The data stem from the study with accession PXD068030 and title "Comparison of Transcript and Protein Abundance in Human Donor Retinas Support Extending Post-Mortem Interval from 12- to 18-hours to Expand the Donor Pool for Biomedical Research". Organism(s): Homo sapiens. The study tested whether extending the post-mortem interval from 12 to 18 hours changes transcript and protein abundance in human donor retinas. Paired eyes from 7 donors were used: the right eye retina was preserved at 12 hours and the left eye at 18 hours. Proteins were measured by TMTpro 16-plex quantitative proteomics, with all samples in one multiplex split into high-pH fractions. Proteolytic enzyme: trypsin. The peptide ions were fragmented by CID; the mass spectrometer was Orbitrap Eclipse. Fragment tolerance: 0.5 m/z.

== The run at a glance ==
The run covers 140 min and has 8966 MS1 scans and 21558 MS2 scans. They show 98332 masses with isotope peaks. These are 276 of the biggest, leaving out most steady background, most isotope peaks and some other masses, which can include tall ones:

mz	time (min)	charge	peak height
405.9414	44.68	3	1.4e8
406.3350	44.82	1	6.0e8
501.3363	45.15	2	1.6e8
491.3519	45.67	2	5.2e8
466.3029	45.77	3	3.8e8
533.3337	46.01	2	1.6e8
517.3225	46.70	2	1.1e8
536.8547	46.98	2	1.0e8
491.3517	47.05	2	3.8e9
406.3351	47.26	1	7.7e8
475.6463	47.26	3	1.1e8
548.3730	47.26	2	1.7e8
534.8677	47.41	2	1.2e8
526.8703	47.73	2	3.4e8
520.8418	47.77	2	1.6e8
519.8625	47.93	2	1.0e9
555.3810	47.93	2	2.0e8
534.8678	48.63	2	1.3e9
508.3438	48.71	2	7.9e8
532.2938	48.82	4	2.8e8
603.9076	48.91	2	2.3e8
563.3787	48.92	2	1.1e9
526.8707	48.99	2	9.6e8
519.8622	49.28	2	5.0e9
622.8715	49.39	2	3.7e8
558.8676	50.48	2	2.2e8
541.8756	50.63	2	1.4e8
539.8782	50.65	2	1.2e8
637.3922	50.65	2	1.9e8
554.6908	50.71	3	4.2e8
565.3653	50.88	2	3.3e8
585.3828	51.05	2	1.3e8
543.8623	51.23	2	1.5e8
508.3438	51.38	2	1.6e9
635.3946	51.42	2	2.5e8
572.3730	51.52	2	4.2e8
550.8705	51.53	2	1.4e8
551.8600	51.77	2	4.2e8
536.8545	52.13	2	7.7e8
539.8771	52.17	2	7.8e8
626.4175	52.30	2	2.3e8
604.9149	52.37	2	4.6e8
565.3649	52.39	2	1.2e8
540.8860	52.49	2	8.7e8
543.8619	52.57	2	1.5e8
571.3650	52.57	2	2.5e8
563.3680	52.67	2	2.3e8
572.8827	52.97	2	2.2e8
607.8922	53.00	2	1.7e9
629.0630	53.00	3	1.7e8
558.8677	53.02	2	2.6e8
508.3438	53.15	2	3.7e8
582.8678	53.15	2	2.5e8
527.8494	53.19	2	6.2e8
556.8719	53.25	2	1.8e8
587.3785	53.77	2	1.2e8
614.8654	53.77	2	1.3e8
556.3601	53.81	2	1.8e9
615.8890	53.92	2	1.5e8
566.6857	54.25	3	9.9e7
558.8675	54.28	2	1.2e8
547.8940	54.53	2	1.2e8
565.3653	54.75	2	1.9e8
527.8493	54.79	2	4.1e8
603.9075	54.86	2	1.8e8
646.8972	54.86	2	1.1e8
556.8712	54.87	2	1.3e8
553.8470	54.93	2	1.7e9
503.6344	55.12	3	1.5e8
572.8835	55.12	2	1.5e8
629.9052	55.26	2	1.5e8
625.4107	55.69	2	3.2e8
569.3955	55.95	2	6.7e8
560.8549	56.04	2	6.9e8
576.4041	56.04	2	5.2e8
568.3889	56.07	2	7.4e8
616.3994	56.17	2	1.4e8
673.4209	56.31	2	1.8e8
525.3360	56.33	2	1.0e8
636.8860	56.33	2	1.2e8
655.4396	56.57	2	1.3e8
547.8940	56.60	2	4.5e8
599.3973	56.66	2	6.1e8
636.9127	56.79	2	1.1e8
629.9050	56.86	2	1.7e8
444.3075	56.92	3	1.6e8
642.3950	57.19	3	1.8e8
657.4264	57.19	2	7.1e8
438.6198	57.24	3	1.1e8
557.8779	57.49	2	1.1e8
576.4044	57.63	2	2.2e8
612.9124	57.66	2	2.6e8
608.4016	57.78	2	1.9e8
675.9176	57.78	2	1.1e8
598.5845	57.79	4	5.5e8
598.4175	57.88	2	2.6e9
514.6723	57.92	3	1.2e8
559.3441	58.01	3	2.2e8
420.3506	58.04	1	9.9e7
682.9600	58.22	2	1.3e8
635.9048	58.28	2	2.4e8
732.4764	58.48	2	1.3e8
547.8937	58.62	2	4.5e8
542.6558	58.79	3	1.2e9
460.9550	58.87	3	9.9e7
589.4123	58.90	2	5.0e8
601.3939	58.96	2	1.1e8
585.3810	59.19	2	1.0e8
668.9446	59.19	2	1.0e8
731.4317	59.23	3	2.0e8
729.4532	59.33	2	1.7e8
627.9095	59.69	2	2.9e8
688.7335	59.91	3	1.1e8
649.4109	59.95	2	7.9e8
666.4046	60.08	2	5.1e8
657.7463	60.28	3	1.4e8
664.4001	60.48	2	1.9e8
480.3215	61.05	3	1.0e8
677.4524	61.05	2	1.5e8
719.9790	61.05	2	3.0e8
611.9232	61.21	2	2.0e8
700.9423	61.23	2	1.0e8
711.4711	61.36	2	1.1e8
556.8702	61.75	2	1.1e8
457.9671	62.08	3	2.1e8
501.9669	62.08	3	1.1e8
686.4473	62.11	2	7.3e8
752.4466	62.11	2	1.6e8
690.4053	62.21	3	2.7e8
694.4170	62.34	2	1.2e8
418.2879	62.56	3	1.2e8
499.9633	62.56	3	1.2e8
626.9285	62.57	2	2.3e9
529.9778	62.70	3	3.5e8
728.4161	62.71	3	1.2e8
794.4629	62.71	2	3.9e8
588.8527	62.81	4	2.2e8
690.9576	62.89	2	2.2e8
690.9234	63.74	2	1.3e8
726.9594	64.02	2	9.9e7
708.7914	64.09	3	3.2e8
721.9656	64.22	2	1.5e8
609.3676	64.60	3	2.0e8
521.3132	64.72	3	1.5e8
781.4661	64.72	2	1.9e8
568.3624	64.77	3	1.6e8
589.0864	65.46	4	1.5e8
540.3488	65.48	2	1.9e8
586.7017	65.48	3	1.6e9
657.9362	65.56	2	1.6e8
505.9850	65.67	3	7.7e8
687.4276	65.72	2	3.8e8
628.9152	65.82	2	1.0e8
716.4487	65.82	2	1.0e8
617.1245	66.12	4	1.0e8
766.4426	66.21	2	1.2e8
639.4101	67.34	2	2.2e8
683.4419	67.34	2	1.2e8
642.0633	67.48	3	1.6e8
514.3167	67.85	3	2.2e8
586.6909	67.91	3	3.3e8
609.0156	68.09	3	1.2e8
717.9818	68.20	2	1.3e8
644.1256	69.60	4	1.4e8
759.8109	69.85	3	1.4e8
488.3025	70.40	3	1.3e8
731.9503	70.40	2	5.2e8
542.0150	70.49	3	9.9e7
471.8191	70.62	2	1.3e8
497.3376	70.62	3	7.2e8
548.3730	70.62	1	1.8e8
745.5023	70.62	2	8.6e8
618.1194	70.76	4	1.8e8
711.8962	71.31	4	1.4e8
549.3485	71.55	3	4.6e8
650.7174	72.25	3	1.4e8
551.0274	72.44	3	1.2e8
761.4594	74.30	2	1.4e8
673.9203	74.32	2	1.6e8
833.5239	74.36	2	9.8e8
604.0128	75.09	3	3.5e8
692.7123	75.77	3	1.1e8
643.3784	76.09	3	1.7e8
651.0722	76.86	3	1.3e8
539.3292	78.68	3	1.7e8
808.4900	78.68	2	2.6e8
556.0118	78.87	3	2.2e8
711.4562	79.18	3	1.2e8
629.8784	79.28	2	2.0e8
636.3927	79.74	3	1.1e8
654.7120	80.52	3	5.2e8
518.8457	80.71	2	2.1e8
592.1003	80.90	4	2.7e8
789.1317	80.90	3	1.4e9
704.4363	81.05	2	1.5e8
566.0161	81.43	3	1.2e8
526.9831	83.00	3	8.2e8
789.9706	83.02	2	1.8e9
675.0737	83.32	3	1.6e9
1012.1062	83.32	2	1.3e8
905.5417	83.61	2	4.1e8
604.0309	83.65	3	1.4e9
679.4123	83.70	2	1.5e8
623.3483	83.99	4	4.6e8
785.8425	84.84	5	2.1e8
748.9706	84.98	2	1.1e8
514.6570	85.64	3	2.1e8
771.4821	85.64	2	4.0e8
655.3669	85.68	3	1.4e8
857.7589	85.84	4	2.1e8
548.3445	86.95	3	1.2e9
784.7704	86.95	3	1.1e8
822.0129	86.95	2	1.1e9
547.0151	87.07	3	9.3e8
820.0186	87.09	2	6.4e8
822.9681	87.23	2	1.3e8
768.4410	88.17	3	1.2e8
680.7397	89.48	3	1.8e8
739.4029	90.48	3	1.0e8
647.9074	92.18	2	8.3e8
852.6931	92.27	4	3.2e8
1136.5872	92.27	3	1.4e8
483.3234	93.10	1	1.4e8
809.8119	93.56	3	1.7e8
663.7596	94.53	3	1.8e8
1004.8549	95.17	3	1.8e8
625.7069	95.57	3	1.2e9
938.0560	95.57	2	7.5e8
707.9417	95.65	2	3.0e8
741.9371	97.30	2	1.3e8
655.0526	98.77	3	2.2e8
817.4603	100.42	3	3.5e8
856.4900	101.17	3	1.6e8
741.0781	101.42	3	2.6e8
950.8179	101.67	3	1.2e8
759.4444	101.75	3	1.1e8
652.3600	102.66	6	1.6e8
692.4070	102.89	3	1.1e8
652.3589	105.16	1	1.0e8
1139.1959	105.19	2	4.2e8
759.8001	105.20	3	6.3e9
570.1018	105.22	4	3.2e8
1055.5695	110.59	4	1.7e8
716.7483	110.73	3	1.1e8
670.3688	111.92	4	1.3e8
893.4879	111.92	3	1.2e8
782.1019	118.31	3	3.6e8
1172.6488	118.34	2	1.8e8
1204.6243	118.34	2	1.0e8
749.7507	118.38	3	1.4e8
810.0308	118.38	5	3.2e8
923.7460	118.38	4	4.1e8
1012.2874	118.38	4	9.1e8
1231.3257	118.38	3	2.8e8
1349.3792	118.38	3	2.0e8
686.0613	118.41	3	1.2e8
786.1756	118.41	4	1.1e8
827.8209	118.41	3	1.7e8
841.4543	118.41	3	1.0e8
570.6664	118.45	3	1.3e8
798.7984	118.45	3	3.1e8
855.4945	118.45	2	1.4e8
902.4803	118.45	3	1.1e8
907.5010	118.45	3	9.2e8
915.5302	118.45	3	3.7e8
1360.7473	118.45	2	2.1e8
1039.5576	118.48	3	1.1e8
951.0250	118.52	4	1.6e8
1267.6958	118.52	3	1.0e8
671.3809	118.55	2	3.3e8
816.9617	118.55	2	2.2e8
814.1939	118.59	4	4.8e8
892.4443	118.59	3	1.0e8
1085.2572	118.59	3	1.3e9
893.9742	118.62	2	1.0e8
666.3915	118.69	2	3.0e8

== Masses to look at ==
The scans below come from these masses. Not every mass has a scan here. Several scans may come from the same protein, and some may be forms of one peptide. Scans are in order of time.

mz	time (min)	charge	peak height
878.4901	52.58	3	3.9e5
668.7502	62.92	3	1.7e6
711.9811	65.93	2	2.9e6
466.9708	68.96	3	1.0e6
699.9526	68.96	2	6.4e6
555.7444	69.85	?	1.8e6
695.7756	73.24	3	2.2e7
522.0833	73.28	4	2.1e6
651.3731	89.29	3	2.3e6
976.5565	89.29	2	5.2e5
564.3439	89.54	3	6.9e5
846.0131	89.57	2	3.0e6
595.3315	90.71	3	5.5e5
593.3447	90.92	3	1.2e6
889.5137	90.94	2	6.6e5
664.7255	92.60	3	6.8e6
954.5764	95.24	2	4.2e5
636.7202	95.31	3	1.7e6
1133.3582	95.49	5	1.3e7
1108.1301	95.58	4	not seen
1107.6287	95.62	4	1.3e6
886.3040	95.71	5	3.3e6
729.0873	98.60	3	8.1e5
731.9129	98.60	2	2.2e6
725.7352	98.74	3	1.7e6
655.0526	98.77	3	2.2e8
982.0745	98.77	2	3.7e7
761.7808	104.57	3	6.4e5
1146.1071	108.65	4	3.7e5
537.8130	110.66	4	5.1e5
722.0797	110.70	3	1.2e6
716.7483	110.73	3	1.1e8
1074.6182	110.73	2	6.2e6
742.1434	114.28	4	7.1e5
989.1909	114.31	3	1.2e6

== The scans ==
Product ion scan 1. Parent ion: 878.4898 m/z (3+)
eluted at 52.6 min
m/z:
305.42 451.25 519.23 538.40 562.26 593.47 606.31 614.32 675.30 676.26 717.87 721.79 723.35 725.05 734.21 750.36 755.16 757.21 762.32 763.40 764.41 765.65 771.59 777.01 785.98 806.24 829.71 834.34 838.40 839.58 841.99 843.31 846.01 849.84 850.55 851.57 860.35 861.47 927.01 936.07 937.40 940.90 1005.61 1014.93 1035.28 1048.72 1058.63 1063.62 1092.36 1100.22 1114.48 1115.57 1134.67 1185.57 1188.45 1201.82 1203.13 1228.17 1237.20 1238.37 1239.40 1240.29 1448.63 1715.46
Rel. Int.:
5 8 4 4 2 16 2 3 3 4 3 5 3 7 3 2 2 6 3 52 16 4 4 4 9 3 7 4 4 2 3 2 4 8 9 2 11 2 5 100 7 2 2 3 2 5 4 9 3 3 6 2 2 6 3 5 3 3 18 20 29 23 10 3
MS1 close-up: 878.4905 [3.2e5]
Interpretation: (+304.21)-TLSFK(+304.21)PC(+57.02)GAQGDPQSK(+304.21) (99%)
From: IQ motif and SEC7 domain-containing protein 3 (IQSEC3, Q9UPP2)
Peak labels: 451.25 -> y1 | 538.40 -> y2 | 763.40 -> y4 | 1063.62 -> y7 | 1134.67 -> y8 | 676.26 -> y10++ | 1448.63 -> y11 | 725.05 -> y11++ | 940.90 -> y12++ | 1114.48 -> y15++ | 519.23 -> b2 | 606.31 -> b3 | 1185.57 -> b5 | 593.47 -> b5++ | 750.36 -> b8++ | 785.98 -> b9++ | 849.84 -> b10++ | 936.07 -> b12++ | 1048.72 -> b14++ | 860.35 -> y5-H2O | 1005.61 -> y13-H2O++ | 777.01 -> b9-H2O++ | 927.01 -> b12-H2O++ | 764.41 -> y4 isotope

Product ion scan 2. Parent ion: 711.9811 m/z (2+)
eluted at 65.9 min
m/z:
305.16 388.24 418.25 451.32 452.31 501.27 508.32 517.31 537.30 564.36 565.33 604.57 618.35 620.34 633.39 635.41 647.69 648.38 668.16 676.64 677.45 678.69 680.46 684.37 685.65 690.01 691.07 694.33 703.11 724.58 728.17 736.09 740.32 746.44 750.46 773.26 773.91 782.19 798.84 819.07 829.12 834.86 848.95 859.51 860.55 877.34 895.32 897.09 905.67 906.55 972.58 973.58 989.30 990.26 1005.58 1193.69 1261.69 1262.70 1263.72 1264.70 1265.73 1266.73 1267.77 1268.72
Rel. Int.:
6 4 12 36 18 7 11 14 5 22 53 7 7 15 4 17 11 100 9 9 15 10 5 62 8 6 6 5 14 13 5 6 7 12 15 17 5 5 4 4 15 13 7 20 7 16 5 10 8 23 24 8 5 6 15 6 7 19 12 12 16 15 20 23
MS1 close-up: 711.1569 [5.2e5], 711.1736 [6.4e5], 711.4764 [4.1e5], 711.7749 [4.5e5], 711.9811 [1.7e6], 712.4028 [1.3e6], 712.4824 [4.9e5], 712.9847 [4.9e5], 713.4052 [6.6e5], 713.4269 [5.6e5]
Interpretation: (+304.21)-LVTQIIK(+304.21) (95%)
From: Intermembrane lipid transfer protein VPS13A (VPS13A, Q96RL7)
Peak labels: 451.32 -> y1 | 564.36 -> y2 | 677.45 -> y3 | 906.55 -> y5 | 1005.58 -> y6 | 418.25 -> b1 | 517.31 -> b2 | 618.35 -> b3 | 746.44 -> b4 | 859.51 -> b5 | 972.58 -> b6 | 703.11 -> precursor-H2O++ | 860.55 -> b5 isotope | 973.58 -> b6 isotope

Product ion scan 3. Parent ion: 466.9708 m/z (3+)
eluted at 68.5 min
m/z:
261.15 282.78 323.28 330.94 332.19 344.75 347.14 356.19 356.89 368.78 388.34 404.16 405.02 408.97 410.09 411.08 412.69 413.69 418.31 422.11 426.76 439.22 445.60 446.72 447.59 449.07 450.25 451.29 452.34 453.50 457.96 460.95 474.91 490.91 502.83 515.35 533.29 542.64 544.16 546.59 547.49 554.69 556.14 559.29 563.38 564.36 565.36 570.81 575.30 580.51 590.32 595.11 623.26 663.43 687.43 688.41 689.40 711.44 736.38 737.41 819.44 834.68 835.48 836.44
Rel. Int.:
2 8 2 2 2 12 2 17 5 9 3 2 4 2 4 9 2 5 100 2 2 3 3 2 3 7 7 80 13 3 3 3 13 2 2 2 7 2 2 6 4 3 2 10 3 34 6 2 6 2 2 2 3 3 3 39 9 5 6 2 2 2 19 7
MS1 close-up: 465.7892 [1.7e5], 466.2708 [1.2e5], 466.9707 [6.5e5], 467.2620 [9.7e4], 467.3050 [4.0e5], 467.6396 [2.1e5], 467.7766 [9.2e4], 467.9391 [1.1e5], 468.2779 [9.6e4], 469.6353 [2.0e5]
Interpretation: (+304.21)-NVGIFLK(+304.21) (95%)
From: FACT complex subunit SPT16 (SUPT16H, Q9Y5B9)
Peak labels: 451.29 -> y1 | 564.36 -> y2 | 711.44 -> y3 | 356.19 -> y3++ | 490.91 -> y6++ | 575.30 -> b3 | 688.41 -> b4 | 344.75 -> b4++ | 835.48 -> b5 | 418.31 -> b5++ | 474.91 -> b6++ | 452.34 -> y1 isotope | 565.36 -> y2 isotope | 689.40 -> b4 isotope | 836.44 -> b5 isotope

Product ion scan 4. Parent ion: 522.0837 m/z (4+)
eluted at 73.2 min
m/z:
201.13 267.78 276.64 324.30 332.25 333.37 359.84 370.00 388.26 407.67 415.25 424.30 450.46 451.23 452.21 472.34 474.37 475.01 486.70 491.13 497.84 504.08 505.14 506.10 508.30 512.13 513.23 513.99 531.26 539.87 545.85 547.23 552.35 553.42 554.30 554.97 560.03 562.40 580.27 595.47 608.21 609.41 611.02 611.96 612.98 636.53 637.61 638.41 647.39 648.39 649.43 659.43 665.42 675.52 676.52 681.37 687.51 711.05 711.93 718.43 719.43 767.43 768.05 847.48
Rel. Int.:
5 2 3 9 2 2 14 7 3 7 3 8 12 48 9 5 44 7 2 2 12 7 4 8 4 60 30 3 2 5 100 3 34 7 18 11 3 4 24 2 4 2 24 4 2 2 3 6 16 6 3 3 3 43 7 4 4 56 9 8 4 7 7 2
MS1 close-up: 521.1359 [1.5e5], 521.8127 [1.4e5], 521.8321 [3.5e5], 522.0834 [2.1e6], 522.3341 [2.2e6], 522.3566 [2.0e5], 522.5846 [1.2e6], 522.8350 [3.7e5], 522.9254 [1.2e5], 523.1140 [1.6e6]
Interpretation: (+304.21)-K(+304.21)QELLEALTK(+304.21) (99%)
From: X-ray repair cross-complementing protein 6 (XRCC6, P12956)
Peak labels: 451.23 -> y1 | 552.35 -> y2 | 665.42 -> y3 | 497.84 -> b3++ | 554.30 -> b4++ | 711.05 -> b7++ | 767.43 -> b8++ | 647.39 -> y3-H2O | 718.43 -> y4-H2O | 611.02 -> y8++ or b5++ | 452.21 -> y1 isotope | 553.42 -> y2 isotope

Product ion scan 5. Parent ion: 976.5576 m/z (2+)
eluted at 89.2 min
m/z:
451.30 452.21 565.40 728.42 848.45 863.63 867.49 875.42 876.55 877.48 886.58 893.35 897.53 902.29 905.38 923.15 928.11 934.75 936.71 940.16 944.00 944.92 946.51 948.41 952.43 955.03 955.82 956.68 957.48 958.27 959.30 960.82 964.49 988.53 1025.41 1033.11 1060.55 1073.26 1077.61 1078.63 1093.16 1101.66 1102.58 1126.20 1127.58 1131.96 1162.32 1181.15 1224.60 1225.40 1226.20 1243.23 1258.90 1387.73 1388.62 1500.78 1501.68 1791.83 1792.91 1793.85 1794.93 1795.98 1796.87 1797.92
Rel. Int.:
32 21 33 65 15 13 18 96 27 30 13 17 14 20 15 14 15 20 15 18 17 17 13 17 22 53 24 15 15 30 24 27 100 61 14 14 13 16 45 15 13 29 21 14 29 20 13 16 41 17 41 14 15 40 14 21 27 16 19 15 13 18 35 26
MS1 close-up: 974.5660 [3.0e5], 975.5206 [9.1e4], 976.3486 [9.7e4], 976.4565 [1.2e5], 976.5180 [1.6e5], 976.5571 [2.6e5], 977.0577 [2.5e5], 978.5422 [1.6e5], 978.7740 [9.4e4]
Interpretation: (+304.21)-FLYFLPASEEK(+304.21) (99%)
From: Cytoplasmic dynein 2 heavy chain 1 (DYNC2H1, Q8NCM8)
Peak labels: 451.30 -> y1 | 867.49 -> y5 | 964.49 -> y6 | 1077.61 -> y7 | 1224.60 -> y8 | 1387.73 -> y9 | 1500.78 -> y10 | 452.21 -> b1 | 565.40 -> b2 | 728.42 -> b3 | 875.42 -> b4 | 988.53 -> b5 | 1501.68 -> b10 | 946.51 -> y6-H2O | 1060.55 -> y7-NH3 | 876.55 -> b4 isotope | 1078.63 -> y7 isotope | 1388.62 -> y9 isotope

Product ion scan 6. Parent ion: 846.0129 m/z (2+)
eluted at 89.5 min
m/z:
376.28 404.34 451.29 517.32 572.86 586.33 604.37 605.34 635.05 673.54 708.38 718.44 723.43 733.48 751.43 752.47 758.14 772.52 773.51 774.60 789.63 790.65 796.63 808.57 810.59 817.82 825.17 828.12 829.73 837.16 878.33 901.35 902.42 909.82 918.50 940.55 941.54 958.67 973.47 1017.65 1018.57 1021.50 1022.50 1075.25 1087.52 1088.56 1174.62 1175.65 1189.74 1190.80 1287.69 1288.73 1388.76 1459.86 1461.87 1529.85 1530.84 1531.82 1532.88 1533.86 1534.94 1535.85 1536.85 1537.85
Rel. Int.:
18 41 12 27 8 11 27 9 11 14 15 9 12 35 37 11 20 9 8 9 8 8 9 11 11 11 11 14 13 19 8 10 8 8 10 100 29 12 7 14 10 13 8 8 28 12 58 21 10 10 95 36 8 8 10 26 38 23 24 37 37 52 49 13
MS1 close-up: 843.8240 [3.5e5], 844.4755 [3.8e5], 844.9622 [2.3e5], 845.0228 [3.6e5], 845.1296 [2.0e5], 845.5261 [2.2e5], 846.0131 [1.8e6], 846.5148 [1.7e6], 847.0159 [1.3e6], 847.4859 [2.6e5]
Interpretation: (+304.21)-VLSFPGGSLLLAGR (90%)
From: Cytoplasmic dynein 2 heavy chain 1 (DYNC2H1, Q8NCM8)
Peak labels: 940.55 -> y10 | 1087.52 -> y11 | 1174.62 -> y12 | 1287.69 -> y13 | 404.34 -> b1 | 517.32 -> b2 | 604.37 -> b3 | 751.43 -> b4 | 1388.76 -> b11 | 1459.86 -> b12 | 586.33 -> b3-H2O | 733.48 -> b4-H2O | 376.28 -> a1 | 723.43 -> a4 | 837.16 -> precursor-H2O++ | 605.34 -> b3 isotope | 752.47 -> b4 isotope | 941.54 -> y10 isotope | 1088.56 -> y11 isotope | 1175.65 -> y12 isotope | 1288.73 -> y13 isotope

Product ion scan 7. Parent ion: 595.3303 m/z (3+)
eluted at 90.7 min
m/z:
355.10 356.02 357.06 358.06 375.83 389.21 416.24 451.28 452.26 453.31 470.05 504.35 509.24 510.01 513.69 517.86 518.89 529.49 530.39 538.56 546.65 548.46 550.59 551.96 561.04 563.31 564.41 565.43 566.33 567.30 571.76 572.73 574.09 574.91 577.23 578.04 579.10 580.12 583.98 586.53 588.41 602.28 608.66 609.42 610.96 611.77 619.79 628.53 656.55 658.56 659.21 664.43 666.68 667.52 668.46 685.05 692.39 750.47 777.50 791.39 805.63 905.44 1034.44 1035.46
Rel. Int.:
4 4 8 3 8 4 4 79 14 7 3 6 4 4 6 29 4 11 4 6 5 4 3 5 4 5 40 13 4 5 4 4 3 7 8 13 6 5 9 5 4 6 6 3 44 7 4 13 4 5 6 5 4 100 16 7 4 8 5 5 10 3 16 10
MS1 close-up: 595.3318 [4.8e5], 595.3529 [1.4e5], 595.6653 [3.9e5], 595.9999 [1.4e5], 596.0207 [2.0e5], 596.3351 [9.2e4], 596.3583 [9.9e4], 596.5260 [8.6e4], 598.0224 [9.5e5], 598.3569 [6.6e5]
Interpretation: (+304.21)-WNWNEWLK(+304.21) (80%)
From: Phosphatidylinositol 3-kinase catalytic subunit type 3 (PIK3C3, Q8NEB9), if the peptide is right
Peak labels: 451.28 -> y1 | 564.41 -> y2 | 750.47 -> y3 | 375.83 -> y3++ | 791.39 -> b3 | 905.44 -> b4 | 1034.44 -> b5 | 517.86 -> b5++ | 610.96 -> b6++ | 667.52 -> b7++ | 452.26 -> y1 isotope | 565.43 -> y2 isotope | 1035.46 -> b5 isotope

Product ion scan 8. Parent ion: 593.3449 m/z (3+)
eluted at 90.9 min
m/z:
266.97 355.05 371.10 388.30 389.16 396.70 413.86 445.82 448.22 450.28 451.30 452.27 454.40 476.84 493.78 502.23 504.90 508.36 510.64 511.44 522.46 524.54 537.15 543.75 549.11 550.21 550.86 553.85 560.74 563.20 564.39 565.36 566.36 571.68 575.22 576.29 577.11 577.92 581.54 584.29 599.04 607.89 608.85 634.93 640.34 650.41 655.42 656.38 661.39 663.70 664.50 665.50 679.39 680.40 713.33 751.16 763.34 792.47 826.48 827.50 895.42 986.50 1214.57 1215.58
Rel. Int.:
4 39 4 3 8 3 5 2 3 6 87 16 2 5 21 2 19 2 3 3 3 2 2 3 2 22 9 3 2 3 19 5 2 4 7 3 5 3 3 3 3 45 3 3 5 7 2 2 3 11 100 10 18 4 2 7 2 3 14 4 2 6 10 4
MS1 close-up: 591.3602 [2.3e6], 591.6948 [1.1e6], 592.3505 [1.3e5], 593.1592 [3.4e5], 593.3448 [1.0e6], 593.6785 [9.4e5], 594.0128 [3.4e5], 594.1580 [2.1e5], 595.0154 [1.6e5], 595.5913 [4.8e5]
Interpretation: (+304.21)-FFGGLC(+57.02)LDIK(+304.21) (99%)
From: Electrogenic sodium bicarbonate cotransporter 4 (SLC4A5, Q9BY07)
Peak labels: 451.30 -> y1 | 564.39 -> y2 | 679.39 -> y3 | 792.47 -> y4 | 396.70 -> y4++ | 476.84 -> y5++ | 663.70 -> y9++ | 656.38 -> b3 | 713.33 -> b4 | 826.48 -> b5 | 413.86 -> b5++ | 986.50 -> b6 | 493.78 -> b6++ | 550.21 -> b7++ | 1214.57 -> b8 | 607.89 -> b8++ | 664.50 -> b9++ | 661.39 -> y3-H2O | 565.36 -> y2 isotope | 680.40 -> y3 isotope | 827.50 -> b5 isotope | 1215.58 -> b8 isotope

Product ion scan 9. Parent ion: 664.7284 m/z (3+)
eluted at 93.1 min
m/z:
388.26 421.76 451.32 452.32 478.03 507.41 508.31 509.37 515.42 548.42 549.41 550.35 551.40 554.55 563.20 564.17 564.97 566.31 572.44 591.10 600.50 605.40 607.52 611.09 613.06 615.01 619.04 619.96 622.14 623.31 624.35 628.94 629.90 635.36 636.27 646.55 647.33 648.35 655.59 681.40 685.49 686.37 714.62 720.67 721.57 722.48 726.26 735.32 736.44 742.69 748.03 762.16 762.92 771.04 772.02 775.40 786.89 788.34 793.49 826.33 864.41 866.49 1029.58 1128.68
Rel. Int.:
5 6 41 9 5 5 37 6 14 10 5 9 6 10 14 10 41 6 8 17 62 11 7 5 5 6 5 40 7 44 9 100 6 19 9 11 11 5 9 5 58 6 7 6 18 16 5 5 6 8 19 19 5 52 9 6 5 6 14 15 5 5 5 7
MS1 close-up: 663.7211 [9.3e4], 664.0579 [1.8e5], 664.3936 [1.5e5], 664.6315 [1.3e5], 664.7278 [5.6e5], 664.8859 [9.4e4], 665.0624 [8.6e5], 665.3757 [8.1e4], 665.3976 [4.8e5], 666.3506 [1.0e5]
Interpretation: (+304.21)-TFLSIYVAGLDGK(+304.21) (99%)
From: ATP-binding cassette sub-family D member 2 (ABCD2, Q9UBJ2)
Peak labels: 451.32 -> y1 | 508.31 -> y2 | 623.31 -> y3 | 736.44 -> y4 | 793.49 -> y5 | 864.41 -> y6 | 720.67 -> y11++ | 866.49 -> b5 | 1029.58 -> b6 | 515.42 -> b6++ | 1128.68 -> b7 | 564.97 -> b7++ | 600.50 -> b8++ | 628.94 -> b9++ | 685.49 -> b10++ | 605.40 -> y3-H2O | 775.40 -> y5-H2O | 619.96 -> b9-H2O++ or y9++ | 452.32 -> y1 isotope | 509.37 -> y2 isotope | 624.35 -> y3 isotope

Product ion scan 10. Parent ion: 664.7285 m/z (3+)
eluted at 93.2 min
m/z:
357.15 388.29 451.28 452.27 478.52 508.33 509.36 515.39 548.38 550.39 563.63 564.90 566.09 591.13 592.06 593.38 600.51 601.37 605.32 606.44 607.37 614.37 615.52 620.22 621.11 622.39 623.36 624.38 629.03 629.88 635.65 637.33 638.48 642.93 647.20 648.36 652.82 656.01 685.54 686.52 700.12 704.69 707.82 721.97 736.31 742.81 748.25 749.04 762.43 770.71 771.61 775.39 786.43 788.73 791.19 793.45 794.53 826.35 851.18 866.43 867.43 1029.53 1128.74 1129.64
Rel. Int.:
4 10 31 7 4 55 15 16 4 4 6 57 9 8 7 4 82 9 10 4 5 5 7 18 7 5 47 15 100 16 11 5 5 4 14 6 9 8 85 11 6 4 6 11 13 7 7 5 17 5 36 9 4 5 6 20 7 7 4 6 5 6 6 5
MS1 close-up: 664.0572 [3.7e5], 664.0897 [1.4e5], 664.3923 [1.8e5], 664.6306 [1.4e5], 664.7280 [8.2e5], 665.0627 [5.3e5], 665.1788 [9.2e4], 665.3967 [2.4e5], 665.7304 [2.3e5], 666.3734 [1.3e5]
The same precursor as scan 9 and at about the same time. The peaks in common include scan 9's b8++, b9++, b10++, y1, y2, y3, y4 and y5.
Interpretation: (+304.21)-TFLSIYVAGLDGK(+304.21) (99%)
From: ATP-binding cassette sub-family D member 2 (ABCD2, Q9UBJ2)
Peak labels: 451.28 -> y1 | 508.33 -> y2 | 623.36 -> y3 | 736.31 -> y4 | 793.45 -> y5 | 866.43 -> b5 | 1029.53 -> b6 | 515.39 -> b6++ | 1128.74 -> b7 | 564.90 -> b7++ | 600.51 -> b8++ | 629.03 -> b9++ | 685.54 -> b10++ | 771.61 -> b12++ | 605.32 -> y3-H2O | 775.39 -> y5-H2O | 762.43 -> b12-H2O++ | 638.48 -> a3 | 620.22 -> y9++ or b9-H2O++ | 452.27 -> y1 isotope | 509.36 -> y2 isotope | 606.44 -> y3-H2O isotope | 624.38 -> y3 isotope | 794.53 -> y5 isotope | 1129.64 -> b7 isotope

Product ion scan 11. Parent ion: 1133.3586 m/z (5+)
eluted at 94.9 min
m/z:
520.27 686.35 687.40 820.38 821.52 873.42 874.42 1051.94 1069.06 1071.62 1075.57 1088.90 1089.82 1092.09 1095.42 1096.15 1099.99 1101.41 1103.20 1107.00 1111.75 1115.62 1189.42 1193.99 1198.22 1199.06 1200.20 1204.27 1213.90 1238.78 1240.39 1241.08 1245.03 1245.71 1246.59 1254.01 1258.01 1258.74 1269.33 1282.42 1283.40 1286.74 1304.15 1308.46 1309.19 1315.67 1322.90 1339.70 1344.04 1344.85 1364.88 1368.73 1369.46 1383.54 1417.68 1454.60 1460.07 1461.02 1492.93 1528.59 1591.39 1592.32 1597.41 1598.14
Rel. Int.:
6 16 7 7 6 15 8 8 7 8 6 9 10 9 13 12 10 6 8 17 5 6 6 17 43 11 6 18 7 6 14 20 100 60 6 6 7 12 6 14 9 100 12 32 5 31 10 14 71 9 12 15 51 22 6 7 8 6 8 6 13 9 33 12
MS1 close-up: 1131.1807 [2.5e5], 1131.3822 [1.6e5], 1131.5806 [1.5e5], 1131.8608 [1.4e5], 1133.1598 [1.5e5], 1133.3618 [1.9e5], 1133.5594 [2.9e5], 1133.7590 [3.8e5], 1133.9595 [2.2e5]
Interpretation: no peptide assigned

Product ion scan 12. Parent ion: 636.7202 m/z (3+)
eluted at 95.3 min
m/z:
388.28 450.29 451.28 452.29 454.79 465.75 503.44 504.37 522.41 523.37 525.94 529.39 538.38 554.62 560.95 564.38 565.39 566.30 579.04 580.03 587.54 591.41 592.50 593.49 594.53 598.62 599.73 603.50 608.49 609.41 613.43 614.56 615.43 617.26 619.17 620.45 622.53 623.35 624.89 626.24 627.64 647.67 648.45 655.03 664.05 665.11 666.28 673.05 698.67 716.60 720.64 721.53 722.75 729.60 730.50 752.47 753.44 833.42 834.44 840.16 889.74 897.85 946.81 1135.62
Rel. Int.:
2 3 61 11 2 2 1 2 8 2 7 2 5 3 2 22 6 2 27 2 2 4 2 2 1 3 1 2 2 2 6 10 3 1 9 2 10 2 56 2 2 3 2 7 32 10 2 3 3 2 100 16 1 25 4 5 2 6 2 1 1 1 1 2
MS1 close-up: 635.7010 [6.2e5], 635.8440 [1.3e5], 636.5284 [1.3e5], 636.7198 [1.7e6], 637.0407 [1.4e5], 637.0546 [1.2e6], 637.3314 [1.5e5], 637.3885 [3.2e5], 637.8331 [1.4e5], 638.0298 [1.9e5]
Interpretation: (+304.21)-GVDWAPLLSTLK(+304.21) (85%)
From: Centrosomal protein of 78 kDa (CEP78, Q5JTW2)
Peak labels: 451.28 -> y1 | 564.38 -> y2 | 752.47 -> y4 | 538.38 -> y7++ | 833.42 -> b5 | 465.75 -> b6++ | 522.41 -> b7++ | 579.04 -> b8++ | 622.53 -> b9++ | 673.05 -> b10++ | 729.60 -> b11++ | 613.43 -> b9-H2O++ | 664.05 -> b10-H2O++ | 720.64 -> b11-H2O++ | 452.29 -> y1 isotope | 565.39 -> y2 isotope | 753.44 -> y4 isotope | 834.44 -> b5 isotope

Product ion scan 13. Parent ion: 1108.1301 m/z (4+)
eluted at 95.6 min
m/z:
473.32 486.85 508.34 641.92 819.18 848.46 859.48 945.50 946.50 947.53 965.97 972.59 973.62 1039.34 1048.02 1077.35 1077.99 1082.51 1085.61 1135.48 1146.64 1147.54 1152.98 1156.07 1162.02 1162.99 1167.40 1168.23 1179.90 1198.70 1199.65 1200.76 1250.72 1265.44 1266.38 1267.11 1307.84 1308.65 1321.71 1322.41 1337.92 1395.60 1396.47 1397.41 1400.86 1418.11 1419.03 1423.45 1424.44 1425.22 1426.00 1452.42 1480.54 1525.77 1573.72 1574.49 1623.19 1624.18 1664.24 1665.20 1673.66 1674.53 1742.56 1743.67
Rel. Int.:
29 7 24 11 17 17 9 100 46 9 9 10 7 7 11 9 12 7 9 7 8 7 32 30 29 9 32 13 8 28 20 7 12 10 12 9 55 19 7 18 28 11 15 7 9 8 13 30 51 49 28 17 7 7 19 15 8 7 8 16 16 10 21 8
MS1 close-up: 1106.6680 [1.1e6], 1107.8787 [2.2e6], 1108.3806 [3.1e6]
Interpretation: (+304.21)-LGGVNNILLPQGRPPVFQQPVIFLGADVTHPPAGDGK(+304.21) at M+2 (90%)
From: Protein argonaute-2 (AGO2, Q9UKV8)
Peak labels: 508.34 -> y2 | 848.46 -> y6 | 945.50 -> y7 | 473.32 -> y7++ | 1082.51 -> y8 | 641.92 -> y10++ | 1525.77 -> y13 | 1048.02 -> y18++ | 1396.47 -> y24++ | 1077.35 -> y28+++ | 1152.98 -> y30+++ | 1266.38 -> y33+++ | 859.48 -> b6 | 972.59 -> b7 | 486.85 -> b7++ | 1085.61 -> b8 | 1198.70 -> b9 | 819.18 -> b13++ | 1167.40 -> b19++ | 1265.44 -> b21++ | 1321.71 -> b22++ | 1395.60 -> b23++ | 1480.54 -> b25++ | 1573.72 -> b27++ | 1623.19 -> b28++ | 1673.66 -> b29++ | 1307.84 -> b35+++ | 946.50 -> y7 isotope | 973.62 -> b7 isotope | 1199.65 -> b9 isotope

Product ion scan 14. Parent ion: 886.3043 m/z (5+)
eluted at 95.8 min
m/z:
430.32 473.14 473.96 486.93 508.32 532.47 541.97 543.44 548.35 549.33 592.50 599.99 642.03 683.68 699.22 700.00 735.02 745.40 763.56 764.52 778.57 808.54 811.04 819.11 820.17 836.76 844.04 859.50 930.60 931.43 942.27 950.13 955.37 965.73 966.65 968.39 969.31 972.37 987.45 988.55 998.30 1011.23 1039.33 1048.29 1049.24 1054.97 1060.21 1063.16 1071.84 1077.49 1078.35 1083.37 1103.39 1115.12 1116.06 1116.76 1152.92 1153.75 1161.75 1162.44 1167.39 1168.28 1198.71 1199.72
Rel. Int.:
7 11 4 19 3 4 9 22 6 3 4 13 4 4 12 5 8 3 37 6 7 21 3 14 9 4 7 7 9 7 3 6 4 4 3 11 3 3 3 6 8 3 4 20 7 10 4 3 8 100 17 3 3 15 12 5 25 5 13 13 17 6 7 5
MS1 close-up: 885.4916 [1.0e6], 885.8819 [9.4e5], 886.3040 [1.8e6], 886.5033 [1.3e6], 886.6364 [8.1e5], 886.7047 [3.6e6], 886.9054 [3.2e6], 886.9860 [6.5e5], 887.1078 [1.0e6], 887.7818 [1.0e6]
Interpretation: (+304.21)-LGGVNNILLPQGRPPVFQQPVIFLGADVTHPPAGDGK(+304.21) (99%)
From: Protein argonaute-2 (AGO2, Q9UKV8)
Peak labels: 508.32 -> y2 | 541.97 -> y8++ | 735.02 -> y12++ | 763.56 -> y13++ | 1048.29 -> y18++ | 1077.49 -> y28+++ | 1115.12 -> y29+++ | 1152.92 -> y30+++ | 532.47 -> b3 | 745.40 -> b5 | 859.50 -> b6 | 486.93 -> b7++ | 543.44 -> b8++ | 1198.71 -> b9 | 599.99 -> b9++ | 819.11 -> b13++ | 1161.75 -> b30+++ | 699.22 -> y18+++ or y11++ | 1167.39 -> b19++ or y20-H2O++ | 1199.72 -> b9 isotope

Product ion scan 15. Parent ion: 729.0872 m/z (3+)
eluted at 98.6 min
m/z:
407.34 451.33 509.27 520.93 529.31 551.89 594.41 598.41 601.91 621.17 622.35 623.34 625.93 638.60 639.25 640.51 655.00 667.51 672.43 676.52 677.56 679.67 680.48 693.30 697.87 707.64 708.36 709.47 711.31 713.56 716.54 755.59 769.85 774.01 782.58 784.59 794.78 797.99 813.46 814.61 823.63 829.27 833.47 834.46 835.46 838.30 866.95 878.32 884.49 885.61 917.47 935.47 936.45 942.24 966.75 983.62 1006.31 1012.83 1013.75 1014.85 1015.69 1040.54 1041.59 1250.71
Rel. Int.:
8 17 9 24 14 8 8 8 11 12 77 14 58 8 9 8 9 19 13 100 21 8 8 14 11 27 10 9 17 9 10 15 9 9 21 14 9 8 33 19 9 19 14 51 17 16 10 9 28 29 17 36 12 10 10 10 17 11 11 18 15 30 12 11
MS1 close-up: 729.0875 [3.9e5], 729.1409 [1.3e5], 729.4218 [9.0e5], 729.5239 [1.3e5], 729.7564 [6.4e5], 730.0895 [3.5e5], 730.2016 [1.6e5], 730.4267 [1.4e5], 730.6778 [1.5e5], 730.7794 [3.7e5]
Interpretation: (+304.21)-GFIPDTPIGVAHFLLQR (99%)
From: IQ motif and SEC7 domain-containing protein 3 (IQSEC3, Q9UPP2)
Peak labels: 529.31 -> y4 | 813.46 -> y6 | 407.34 -> y6++ | 884.49 -> y7 | 983.62 -> y8 | 1040.54 -> y9 | 520.93 -> y9++ | 1250.71 -> y11 | 625.93 -> y11++ | 782.58 -> y14++ | 509.27 -> b2 | 622.35 -> b3 | 834.46 -> b5 | 935.47 -> b6 | 601.91 -> b9++ | 755.59 -> b12++ | 885.61 -> b14++ | 942.24 -> b15++ | 1006.31 -> b16++ | 917.47 -> b6-H2O | 594.41 -> a3 | 676.52 -> y12++ or y5 | 623.34 -> b3 isotope | 814.61 -> y6 isotope | 835.46 -> b5 isotope | 936.45 -> b6 isotope | 1041.59 -> y9 isotope

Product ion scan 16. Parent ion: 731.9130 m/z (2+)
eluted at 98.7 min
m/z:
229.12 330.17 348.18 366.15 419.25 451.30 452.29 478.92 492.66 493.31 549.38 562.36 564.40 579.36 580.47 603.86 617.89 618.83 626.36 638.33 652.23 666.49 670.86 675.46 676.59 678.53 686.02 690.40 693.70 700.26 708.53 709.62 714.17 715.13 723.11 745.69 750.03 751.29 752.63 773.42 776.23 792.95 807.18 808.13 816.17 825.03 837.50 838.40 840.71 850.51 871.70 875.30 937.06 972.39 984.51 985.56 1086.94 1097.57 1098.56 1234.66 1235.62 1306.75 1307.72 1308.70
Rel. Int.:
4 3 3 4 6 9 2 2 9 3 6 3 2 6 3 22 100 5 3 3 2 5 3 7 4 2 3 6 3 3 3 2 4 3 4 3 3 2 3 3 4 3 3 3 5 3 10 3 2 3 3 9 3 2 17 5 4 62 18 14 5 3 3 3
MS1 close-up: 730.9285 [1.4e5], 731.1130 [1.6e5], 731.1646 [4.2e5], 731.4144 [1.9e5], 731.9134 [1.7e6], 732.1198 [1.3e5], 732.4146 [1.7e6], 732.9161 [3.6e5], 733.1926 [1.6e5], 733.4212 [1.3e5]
Interpretation: (+304.21)-WAQFFIHPL (99%)
From: Nardilysin (NRDC, O43847)
Peak labels: 229.12 -> y2 | 366.15 -> y3 | 626.36 -> y5 | 773.42 -> y6 | 451.30 -> y7++ | 562.36 -> b2 | 690.40 -> b3 | 837.50 -> b4 | 984.51 -> b5 | 1097.57 -> b6 | 1234.66 -> b7 | 617.89 -> b7++ | 348.18 -> y3-H2O | 838.40 -> b4 isotope | 985.56 -> b5 isotope | 1098.56 -> b6 isotope | 1235.62 -> b7 isotope

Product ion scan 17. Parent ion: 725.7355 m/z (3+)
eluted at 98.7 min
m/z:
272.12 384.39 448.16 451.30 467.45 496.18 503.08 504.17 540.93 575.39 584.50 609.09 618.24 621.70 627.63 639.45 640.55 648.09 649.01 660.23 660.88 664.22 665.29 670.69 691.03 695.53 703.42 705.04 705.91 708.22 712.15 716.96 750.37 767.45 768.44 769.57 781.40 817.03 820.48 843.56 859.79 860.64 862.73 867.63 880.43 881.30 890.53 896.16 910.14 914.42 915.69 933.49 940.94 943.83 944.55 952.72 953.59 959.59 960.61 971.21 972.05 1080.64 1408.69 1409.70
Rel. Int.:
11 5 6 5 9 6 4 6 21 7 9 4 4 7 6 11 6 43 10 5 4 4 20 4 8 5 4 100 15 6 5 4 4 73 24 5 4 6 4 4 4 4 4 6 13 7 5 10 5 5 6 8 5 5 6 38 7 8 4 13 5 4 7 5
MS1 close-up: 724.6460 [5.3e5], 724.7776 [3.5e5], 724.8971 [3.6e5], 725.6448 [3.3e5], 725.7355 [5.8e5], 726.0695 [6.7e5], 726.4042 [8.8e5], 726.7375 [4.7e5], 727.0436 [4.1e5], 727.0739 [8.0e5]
Interpretation: (+304.21)-WVTEIFSQIPNNGLPR (99%)
From: Nardilysin (NRDC, O43847)
Peak labels: 272.12 -> y2 | 767.45 -> y7 | 880.43 -> y8 | 621.70 -> y11++ | 820.48 -> b4 | 933.49 -> b5 | 467.45 -> b5++ | 1080.64 -> b6 | 540.93 -> b6++ | 584.50 -> b7++ | 648.09 -> b8++ | 1408.69 -> b9 | 705.04 -> b9++ | 896.16 -> b13++ | 952.72 -> b14++ | 750.37 -> y7-NH3 | 639.45 -> b8-H2O++ | 768.44 -> y7 isotope | 881.30 -> y8 isotope | 1409.70 -> b9 isotope

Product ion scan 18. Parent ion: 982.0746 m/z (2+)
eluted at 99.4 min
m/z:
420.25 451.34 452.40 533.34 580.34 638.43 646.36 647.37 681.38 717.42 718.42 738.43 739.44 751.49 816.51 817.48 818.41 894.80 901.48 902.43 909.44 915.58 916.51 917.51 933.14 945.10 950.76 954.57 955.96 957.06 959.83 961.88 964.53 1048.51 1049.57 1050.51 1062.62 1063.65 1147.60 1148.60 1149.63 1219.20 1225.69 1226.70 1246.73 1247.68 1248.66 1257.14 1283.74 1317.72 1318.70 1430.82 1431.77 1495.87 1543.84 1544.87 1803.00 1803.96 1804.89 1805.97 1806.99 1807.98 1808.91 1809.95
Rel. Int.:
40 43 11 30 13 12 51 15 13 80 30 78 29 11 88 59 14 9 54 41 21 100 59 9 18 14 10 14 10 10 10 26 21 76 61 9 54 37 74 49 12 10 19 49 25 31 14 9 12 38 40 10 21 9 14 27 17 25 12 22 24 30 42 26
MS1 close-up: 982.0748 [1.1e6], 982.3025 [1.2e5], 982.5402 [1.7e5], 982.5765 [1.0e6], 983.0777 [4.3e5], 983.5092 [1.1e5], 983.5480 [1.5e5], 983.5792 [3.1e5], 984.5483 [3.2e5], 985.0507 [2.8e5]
Interpretation: (+304.21)-DLLAVVFYGTEK(+304.21) (99%)
From: X-ray repair cross-complementing protein 6 (XRCC6, P12956)
Peak labels: 451.34 -> y1 | 580.34 -> y2 | 681.38 -> y3 | 738.43 -> y4 | 901.48 -> y5 | 1048.51 -> y6 | 1147.60 -> y7 | 1246.73 -> y8 | 1317.72 -> y9 | 1430.82 -> y10 | 1543.84 -> y11 | 420.25 -> b1 | 533.34 -> b2 | 646.36 -> b3 | 717.42 -> b4 | 816.51 -> b5 | 915.58 -> b6 | 1062.62 -> b7 | 1225.69 -> b8 | 452.40 -> y1 isotope | 647.37 -> b3 isotope | 718.42 -> b4 isotope | 739.44 -> y4 isotope | 817.48 -> b5 isotope | 916.51 -> b6 isotope | 1049.57 -> y6 isotope | 1063.65 -> b7 isotope | 1148.60 -> y7 isotope

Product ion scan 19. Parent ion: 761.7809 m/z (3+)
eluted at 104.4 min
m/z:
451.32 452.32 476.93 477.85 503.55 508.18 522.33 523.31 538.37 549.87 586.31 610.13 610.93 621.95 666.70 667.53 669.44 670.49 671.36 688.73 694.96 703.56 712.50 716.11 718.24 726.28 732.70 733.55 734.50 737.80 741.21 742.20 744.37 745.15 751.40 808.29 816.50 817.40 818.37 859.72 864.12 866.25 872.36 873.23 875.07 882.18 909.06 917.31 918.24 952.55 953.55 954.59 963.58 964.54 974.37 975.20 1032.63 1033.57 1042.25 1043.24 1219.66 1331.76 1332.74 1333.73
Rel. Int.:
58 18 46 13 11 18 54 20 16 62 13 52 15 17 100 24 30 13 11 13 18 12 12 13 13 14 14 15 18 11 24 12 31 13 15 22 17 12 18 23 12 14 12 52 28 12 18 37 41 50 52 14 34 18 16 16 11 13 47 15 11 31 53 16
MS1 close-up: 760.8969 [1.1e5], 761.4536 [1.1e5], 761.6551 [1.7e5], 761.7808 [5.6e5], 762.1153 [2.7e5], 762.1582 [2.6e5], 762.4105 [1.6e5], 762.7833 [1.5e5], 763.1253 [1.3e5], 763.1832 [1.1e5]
Interpretation: (+304.21)-IGLLDSEWIPVSFAK(+304.21) (90%)
From: Amphoterin-induced protein 2 (AMIGO2, Q86SJ2)
Peak labels: 451.32 -> y1 | 522.33 -> y2 | 669.44 -> y3 | 952.55 -> y6 | 476.93 -> y6++ | 734.50 -> y10++ | 816.50 -> b5 | 1032.63 -> b7 | 610.13 -> b8++ | 1331.76 -> b9 | 666.70 -> b9++ | 808.29 -> b12++ | 917.31 -> b14++ | 452.32 -> y1 isotope | 523.31 -> y2 isotope | 670.49 -> y3 isotope

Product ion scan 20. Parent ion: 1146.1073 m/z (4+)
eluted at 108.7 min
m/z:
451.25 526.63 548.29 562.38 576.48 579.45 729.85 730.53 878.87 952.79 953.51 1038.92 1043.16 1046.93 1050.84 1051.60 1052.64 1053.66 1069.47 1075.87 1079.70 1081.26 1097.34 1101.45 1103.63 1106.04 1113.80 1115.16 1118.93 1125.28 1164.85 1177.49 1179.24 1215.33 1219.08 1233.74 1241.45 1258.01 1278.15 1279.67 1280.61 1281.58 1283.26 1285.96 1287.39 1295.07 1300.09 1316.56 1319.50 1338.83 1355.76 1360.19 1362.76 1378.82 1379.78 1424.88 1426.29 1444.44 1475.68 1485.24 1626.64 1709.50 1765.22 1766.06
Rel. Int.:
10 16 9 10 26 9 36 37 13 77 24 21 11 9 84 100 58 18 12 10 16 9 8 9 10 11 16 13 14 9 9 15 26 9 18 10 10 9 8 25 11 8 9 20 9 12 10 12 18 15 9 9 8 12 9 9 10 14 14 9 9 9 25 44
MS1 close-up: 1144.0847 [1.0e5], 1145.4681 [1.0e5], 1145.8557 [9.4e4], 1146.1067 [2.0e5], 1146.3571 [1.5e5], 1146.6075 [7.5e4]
Interpretation: (+304.21)-K(+304.21)NNWPPLPSNFPVGPC(+57.02)FYQDFSVDIPVEFQK(+304.21) at M+2 (90%)
From: Secretory carrier-associated membrane protein 1 (SCAMP1, O15126)
Peak labels: 451.25 -> y1 | 579.45 -> y2 | 1051.60 -> y6 | 1164.85 -> y7 | 1279.67 -> y8 | 1378.82 -> y9 | 1338.83 -> y20++ | 576.48 -> b4++ | 729.85 -> b7++ | 952.79 -> b11++ | 1050.84 -> b13++ | 1362.76 -> b18++ | 1765.22 -> b25++ | 562.38 -> y2-NH3 | 1052.64 -> y6 isotope | 1280.61 -> y8 isotope | 1379.78 -> y9 isotope

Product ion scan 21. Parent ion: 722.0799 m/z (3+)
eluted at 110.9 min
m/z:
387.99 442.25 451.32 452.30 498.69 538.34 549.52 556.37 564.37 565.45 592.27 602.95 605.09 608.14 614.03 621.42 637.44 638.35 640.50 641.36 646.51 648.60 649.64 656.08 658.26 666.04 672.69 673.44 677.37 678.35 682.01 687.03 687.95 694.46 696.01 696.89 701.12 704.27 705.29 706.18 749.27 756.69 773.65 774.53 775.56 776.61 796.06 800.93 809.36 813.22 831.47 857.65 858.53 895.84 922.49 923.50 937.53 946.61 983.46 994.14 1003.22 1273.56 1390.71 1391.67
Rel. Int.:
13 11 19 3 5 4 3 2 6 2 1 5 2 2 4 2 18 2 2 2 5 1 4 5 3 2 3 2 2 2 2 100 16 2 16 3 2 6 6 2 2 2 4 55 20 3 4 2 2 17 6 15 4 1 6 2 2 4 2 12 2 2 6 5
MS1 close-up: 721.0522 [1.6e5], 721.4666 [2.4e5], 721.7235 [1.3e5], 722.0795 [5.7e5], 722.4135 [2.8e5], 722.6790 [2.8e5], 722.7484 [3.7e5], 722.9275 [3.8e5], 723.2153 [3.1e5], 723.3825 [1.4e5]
Interpretation: (+304.21)-M(+15.99)FESFIESVPLLK(+304.21) (90%)
From: cAMP-dependent protein kinase type II-alpha regulatory subunit (PRKAR2A, P13861)
Peak labels: 451.32 -> y1 | 564.37 -> y2 | 677.37 -> y3 | 774.53 -> y4 | 387.99 -> y4++ | 538.34 -> b6++ | 602.95 -> b7++ | 646.51 -> b8++ | 1390.71 -> b9 | 696.01 -> b9++ | 857.65 -> b12++ | 637.44 -> b8-H2O++ | 687.03 -> b9-H2O++ | 565.45 -> y2 isotope | 775.56 -> y4 isotope | 1391.67 -> b9 isotope

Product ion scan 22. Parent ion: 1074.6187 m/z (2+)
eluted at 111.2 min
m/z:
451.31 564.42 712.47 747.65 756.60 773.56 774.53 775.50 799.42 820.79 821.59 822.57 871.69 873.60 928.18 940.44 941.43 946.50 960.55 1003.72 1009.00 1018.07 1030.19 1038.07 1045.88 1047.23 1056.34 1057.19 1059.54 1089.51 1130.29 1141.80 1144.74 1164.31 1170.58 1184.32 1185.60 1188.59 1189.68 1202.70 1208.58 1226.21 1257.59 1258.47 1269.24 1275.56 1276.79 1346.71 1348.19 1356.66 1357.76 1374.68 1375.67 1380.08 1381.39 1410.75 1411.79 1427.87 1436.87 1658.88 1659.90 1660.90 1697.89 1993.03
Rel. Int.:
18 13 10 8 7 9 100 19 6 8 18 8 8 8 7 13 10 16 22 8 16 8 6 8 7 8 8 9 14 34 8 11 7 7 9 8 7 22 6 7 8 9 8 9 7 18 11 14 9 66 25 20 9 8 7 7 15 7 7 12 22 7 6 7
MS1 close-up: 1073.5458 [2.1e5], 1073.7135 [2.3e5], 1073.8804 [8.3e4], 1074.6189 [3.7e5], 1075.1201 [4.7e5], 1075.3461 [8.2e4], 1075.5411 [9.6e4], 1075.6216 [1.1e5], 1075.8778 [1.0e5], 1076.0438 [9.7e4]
Against scan 21, this peptide measures about 16.00 Da lighter. Shared peaks include that scan's y1, y2 and y4. Shifted by that mass: scan 21's b9 to 1374.68.
Interpretation: (+304.21)-MFESFIESVPLLK(+304.21) (99%)
From: cAMP-dependent protein kinase type II-alpha regulatory subunit (PRKAR2A, P13861)
Peak labels: 451.31 -> y1 | 564.42 -> y2 | 774.53 -> y4 | 873.60 -> y5 | 960.55 -> y6 | 1089.51 -> y7 | 1202.70 -> y8 | 1436.87 -> y10 | 712.47 -> b3 | 799.42 -> b4 | 946.50 -> b5 | 1059.54 -> b6 | 1188.59 -> b7 | 1275.56 -> b8 | 1374.68 -> b9 | 1697.89 -> b12 | 756.60 -> y4-H2O | 1170.58 -> b7-H2O | 1257.59 -> b8-H2O | 1356.66 -> b9-H2O | 1346.71 -> a9 | 775.50 -> y4 isotope | 1189.68 -> b7 isotope | 1357.76 -> b9-H2O isotope | 1375.67 -> b9 isotope

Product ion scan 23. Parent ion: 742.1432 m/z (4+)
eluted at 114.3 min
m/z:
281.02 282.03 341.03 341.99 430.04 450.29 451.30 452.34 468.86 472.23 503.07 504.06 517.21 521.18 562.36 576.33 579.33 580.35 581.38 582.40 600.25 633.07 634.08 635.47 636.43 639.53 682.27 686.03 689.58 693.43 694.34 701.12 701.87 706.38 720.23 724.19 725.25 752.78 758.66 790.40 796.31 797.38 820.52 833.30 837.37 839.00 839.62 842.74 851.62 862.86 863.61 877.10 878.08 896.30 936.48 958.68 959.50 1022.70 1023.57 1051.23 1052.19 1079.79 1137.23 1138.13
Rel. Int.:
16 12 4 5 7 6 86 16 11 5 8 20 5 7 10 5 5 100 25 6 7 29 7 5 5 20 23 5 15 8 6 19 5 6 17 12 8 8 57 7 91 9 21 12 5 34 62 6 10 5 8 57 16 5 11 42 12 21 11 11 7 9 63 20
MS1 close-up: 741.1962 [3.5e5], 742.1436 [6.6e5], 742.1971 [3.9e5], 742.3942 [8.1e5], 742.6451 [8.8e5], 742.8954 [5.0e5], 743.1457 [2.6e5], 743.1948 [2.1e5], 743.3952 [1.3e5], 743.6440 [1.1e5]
Interpretation: (+304.21)-SGTTWVSQILDM(+15.99)IYQGGDLEK(+304.21) (90%)
From: Sulfotransferase 1A1 (SULT1A1, P50225) (or a close relative)
Peak labels: 451.30 -> y1 | 580.35 -> y2 | 693.43 -> y3 | 851.62 -> y12++ | 837.37 -> b5 | 936.48 -> b6 | 468.86 -> b6++ | 689.58 -> b10++ | 820.52 -> b12++ | 877.10 -> b13++ | 958.68 -> b14++ | 1022.70 -> b15++ | 1051.23 -> b16++ | 1079.79 -> b17++ | 1137.23 -> b18++ | 562.36 -> y2-H2O | 790.40 -> y4-H2O | 452.34 -> y1 isotope | 581.38 -> y2 isotope

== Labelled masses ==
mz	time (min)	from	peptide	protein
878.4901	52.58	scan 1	(+304.21)-TLSFK(+304.21)PC(+57.02)GAQGDPQSK(+304.21)	IQSEC3
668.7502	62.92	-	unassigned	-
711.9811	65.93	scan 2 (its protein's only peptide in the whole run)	(+304.21)-LVTQIIK(+304.21)	VPS13A (rests on one peptide)
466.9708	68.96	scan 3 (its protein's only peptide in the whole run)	(+304.21)-NVGIFLK(+304.21)	SUPT16H (rests on one peptide)
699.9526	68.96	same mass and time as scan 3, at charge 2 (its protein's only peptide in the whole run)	(+304.21)-NVGIFLK(+304.21)	SUPT16H (rests on one peptide)
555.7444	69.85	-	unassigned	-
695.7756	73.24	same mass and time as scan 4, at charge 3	(+304.21)-K(+304.21)QELLEALTK(+304.21)	XRCC6
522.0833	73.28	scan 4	(+304.21)-K(+304.21)QELLEALTK(+304.21)	XRCC6
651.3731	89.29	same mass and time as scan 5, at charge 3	(+304.21)-FLYFLPASEEK(+304.21)	DYNC2H1
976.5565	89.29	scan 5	(+304.21)-FLYFLPASEEK(+304.21)	DYNC2H1
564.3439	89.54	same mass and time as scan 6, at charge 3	(+304.21)-VLSFPGGSLLLAGR	DYNC2H1
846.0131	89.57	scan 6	(+304.21)-VLSFPGGSLLLAGR	DYNC2H1
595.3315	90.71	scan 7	(+304.21)-WNWNEWLK(+304.21) (uncertain)	PIK3C3, if the peptide is right
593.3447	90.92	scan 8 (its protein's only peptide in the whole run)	(+304.21)-FFGGLC(+57.02)LDIK(+304.21)	SLC4A5 (rests on one peptide)
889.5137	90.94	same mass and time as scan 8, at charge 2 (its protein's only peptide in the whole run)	(+304.21)-FFGGLC(+57.02)LDIK(+304.21)	SLC4A5 (rests on one peptide)
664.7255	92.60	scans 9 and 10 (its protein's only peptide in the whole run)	(+304.21)-TFLSIYVAGLDGK(+304.21)	ABCD2 (rests on one peptide)
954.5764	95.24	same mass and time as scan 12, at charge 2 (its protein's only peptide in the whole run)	(+304.21)-GVDWAPLLSTLK(+304.21)	CEP78 (rests on one peptide)
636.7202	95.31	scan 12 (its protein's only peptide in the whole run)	(+304.21)-GVDWAPLLSTLK(+304.21)	CEP78 (rests on one peptide)
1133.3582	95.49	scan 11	unassigned	-
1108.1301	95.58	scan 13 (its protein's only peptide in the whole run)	(+304.21)-LGGVNNILLPQGRPPVFQQPVIFLGADVTHPPAGDGK(+304.21) at M+2	AGO2 (rests on one peptide)
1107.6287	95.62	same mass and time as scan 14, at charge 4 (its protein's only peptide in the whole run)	(+304.21)-LGGVNNILLPQGRPPVFQQPVIFLGADVTHPPAGDGK(+304.21)	AGO2 (rests on one peptide)
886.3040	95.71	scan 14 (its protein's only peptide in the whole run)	(+304.21)-LGGVNNILLPQGRPPVFQQPVIFLGADVTHPPAGDGK(+304.21)	AGO2 (rests on one peptide)
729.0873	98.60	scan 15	(+304.21)-GFIPDTPIGVAHFLLQR	IQSEC3
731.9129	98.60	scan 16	(+304.21)-WAQFFIHPL	NRDC
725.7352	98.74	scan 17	(+304.21)-WVTEIFSQIPNNGLPR	NRDC
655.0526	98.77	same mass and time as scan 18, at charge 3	(+304.21)-DLLAVVFYGTEK(+304.21)	XRCC6
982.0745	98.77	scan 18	(+304.21)-DLLAVVFYGTEK(+304.21)	XRCC6
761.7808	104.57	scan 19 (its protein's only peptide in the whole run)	(+304.21)-IGLLDSEWIPVSFAK(+304.21)	AMIGO2 (rests on one peptide)
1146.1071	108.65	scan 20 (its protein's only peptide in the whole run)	(+304.21)-K(+304.21)NNWPPLPSNFPVGPC(+57.02)FYQDFSVDIPVEFQK(+304.21) at M+2	SCAMP1 (rests on one peptide)
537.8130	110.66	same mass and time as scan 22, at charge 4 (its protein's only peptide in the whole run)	(+304.21)-MFESFIESVPLLK(+304.21)	PRKAR2A (rests on one peptide)
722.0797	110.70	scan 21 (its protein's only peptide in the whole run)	(+304.21)-M(+15.99)FESFIESVPLLK(+304.21)	PRKAR2A (rests on one peptide)
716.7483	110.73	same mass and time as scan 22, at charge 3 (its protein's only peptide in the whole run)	(+304.21)-MFESFIESVPLLK(+304.21)	PRKAR2A (rests on one peptide)
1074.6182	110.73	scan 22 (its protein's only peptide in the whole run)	(+304.21)-MFESFIESVPLLK(+304.21)	PRKAR2A (rests on one peptide)
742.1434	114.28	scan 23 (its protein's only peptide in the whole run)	(+304.21)-SGTTWVSQILDM(+15.99)IYQGGDLEK(+304.21)	SULT1A1 (or a close relative) (rests on one peptide)
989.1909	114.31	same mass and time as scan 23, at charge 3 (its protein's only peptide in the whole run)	(+304.21)-SGTTWVSQILDM(+15.99)IYQGGDLEK(+304.21)	SULT1A1 (or a close relative) (rests on one peptide)

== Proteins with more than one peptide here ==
- Scans 1 and 15: 2 peptides of IQ motif and SEC7 domain-containing protein 3 (IQSEC3, Q9UPP2). These scans cover residues 677-693 and 1001-1016 of its 1182 residues.
- Scans 4 and 18: 2 peptides of X-ray repair cross-complementing protein 6 (XRCC6, P12956). These scans cover residues 81-92 and 596-605 of its 609 residues.
- Scans 5 and 6: 2 peptides of Cytoplasmic dynein 2 heavy chain 1 (DYNC2H1, Q8NCM8). These scans cover residues 344-354 and 2643-2656 of its 4307 residues.
- Scans 16 and 17: 2 peptides of Nardilysin (NRDC, O43847). These scans cover residues 290-298 and 395-410 of its 1151 residues.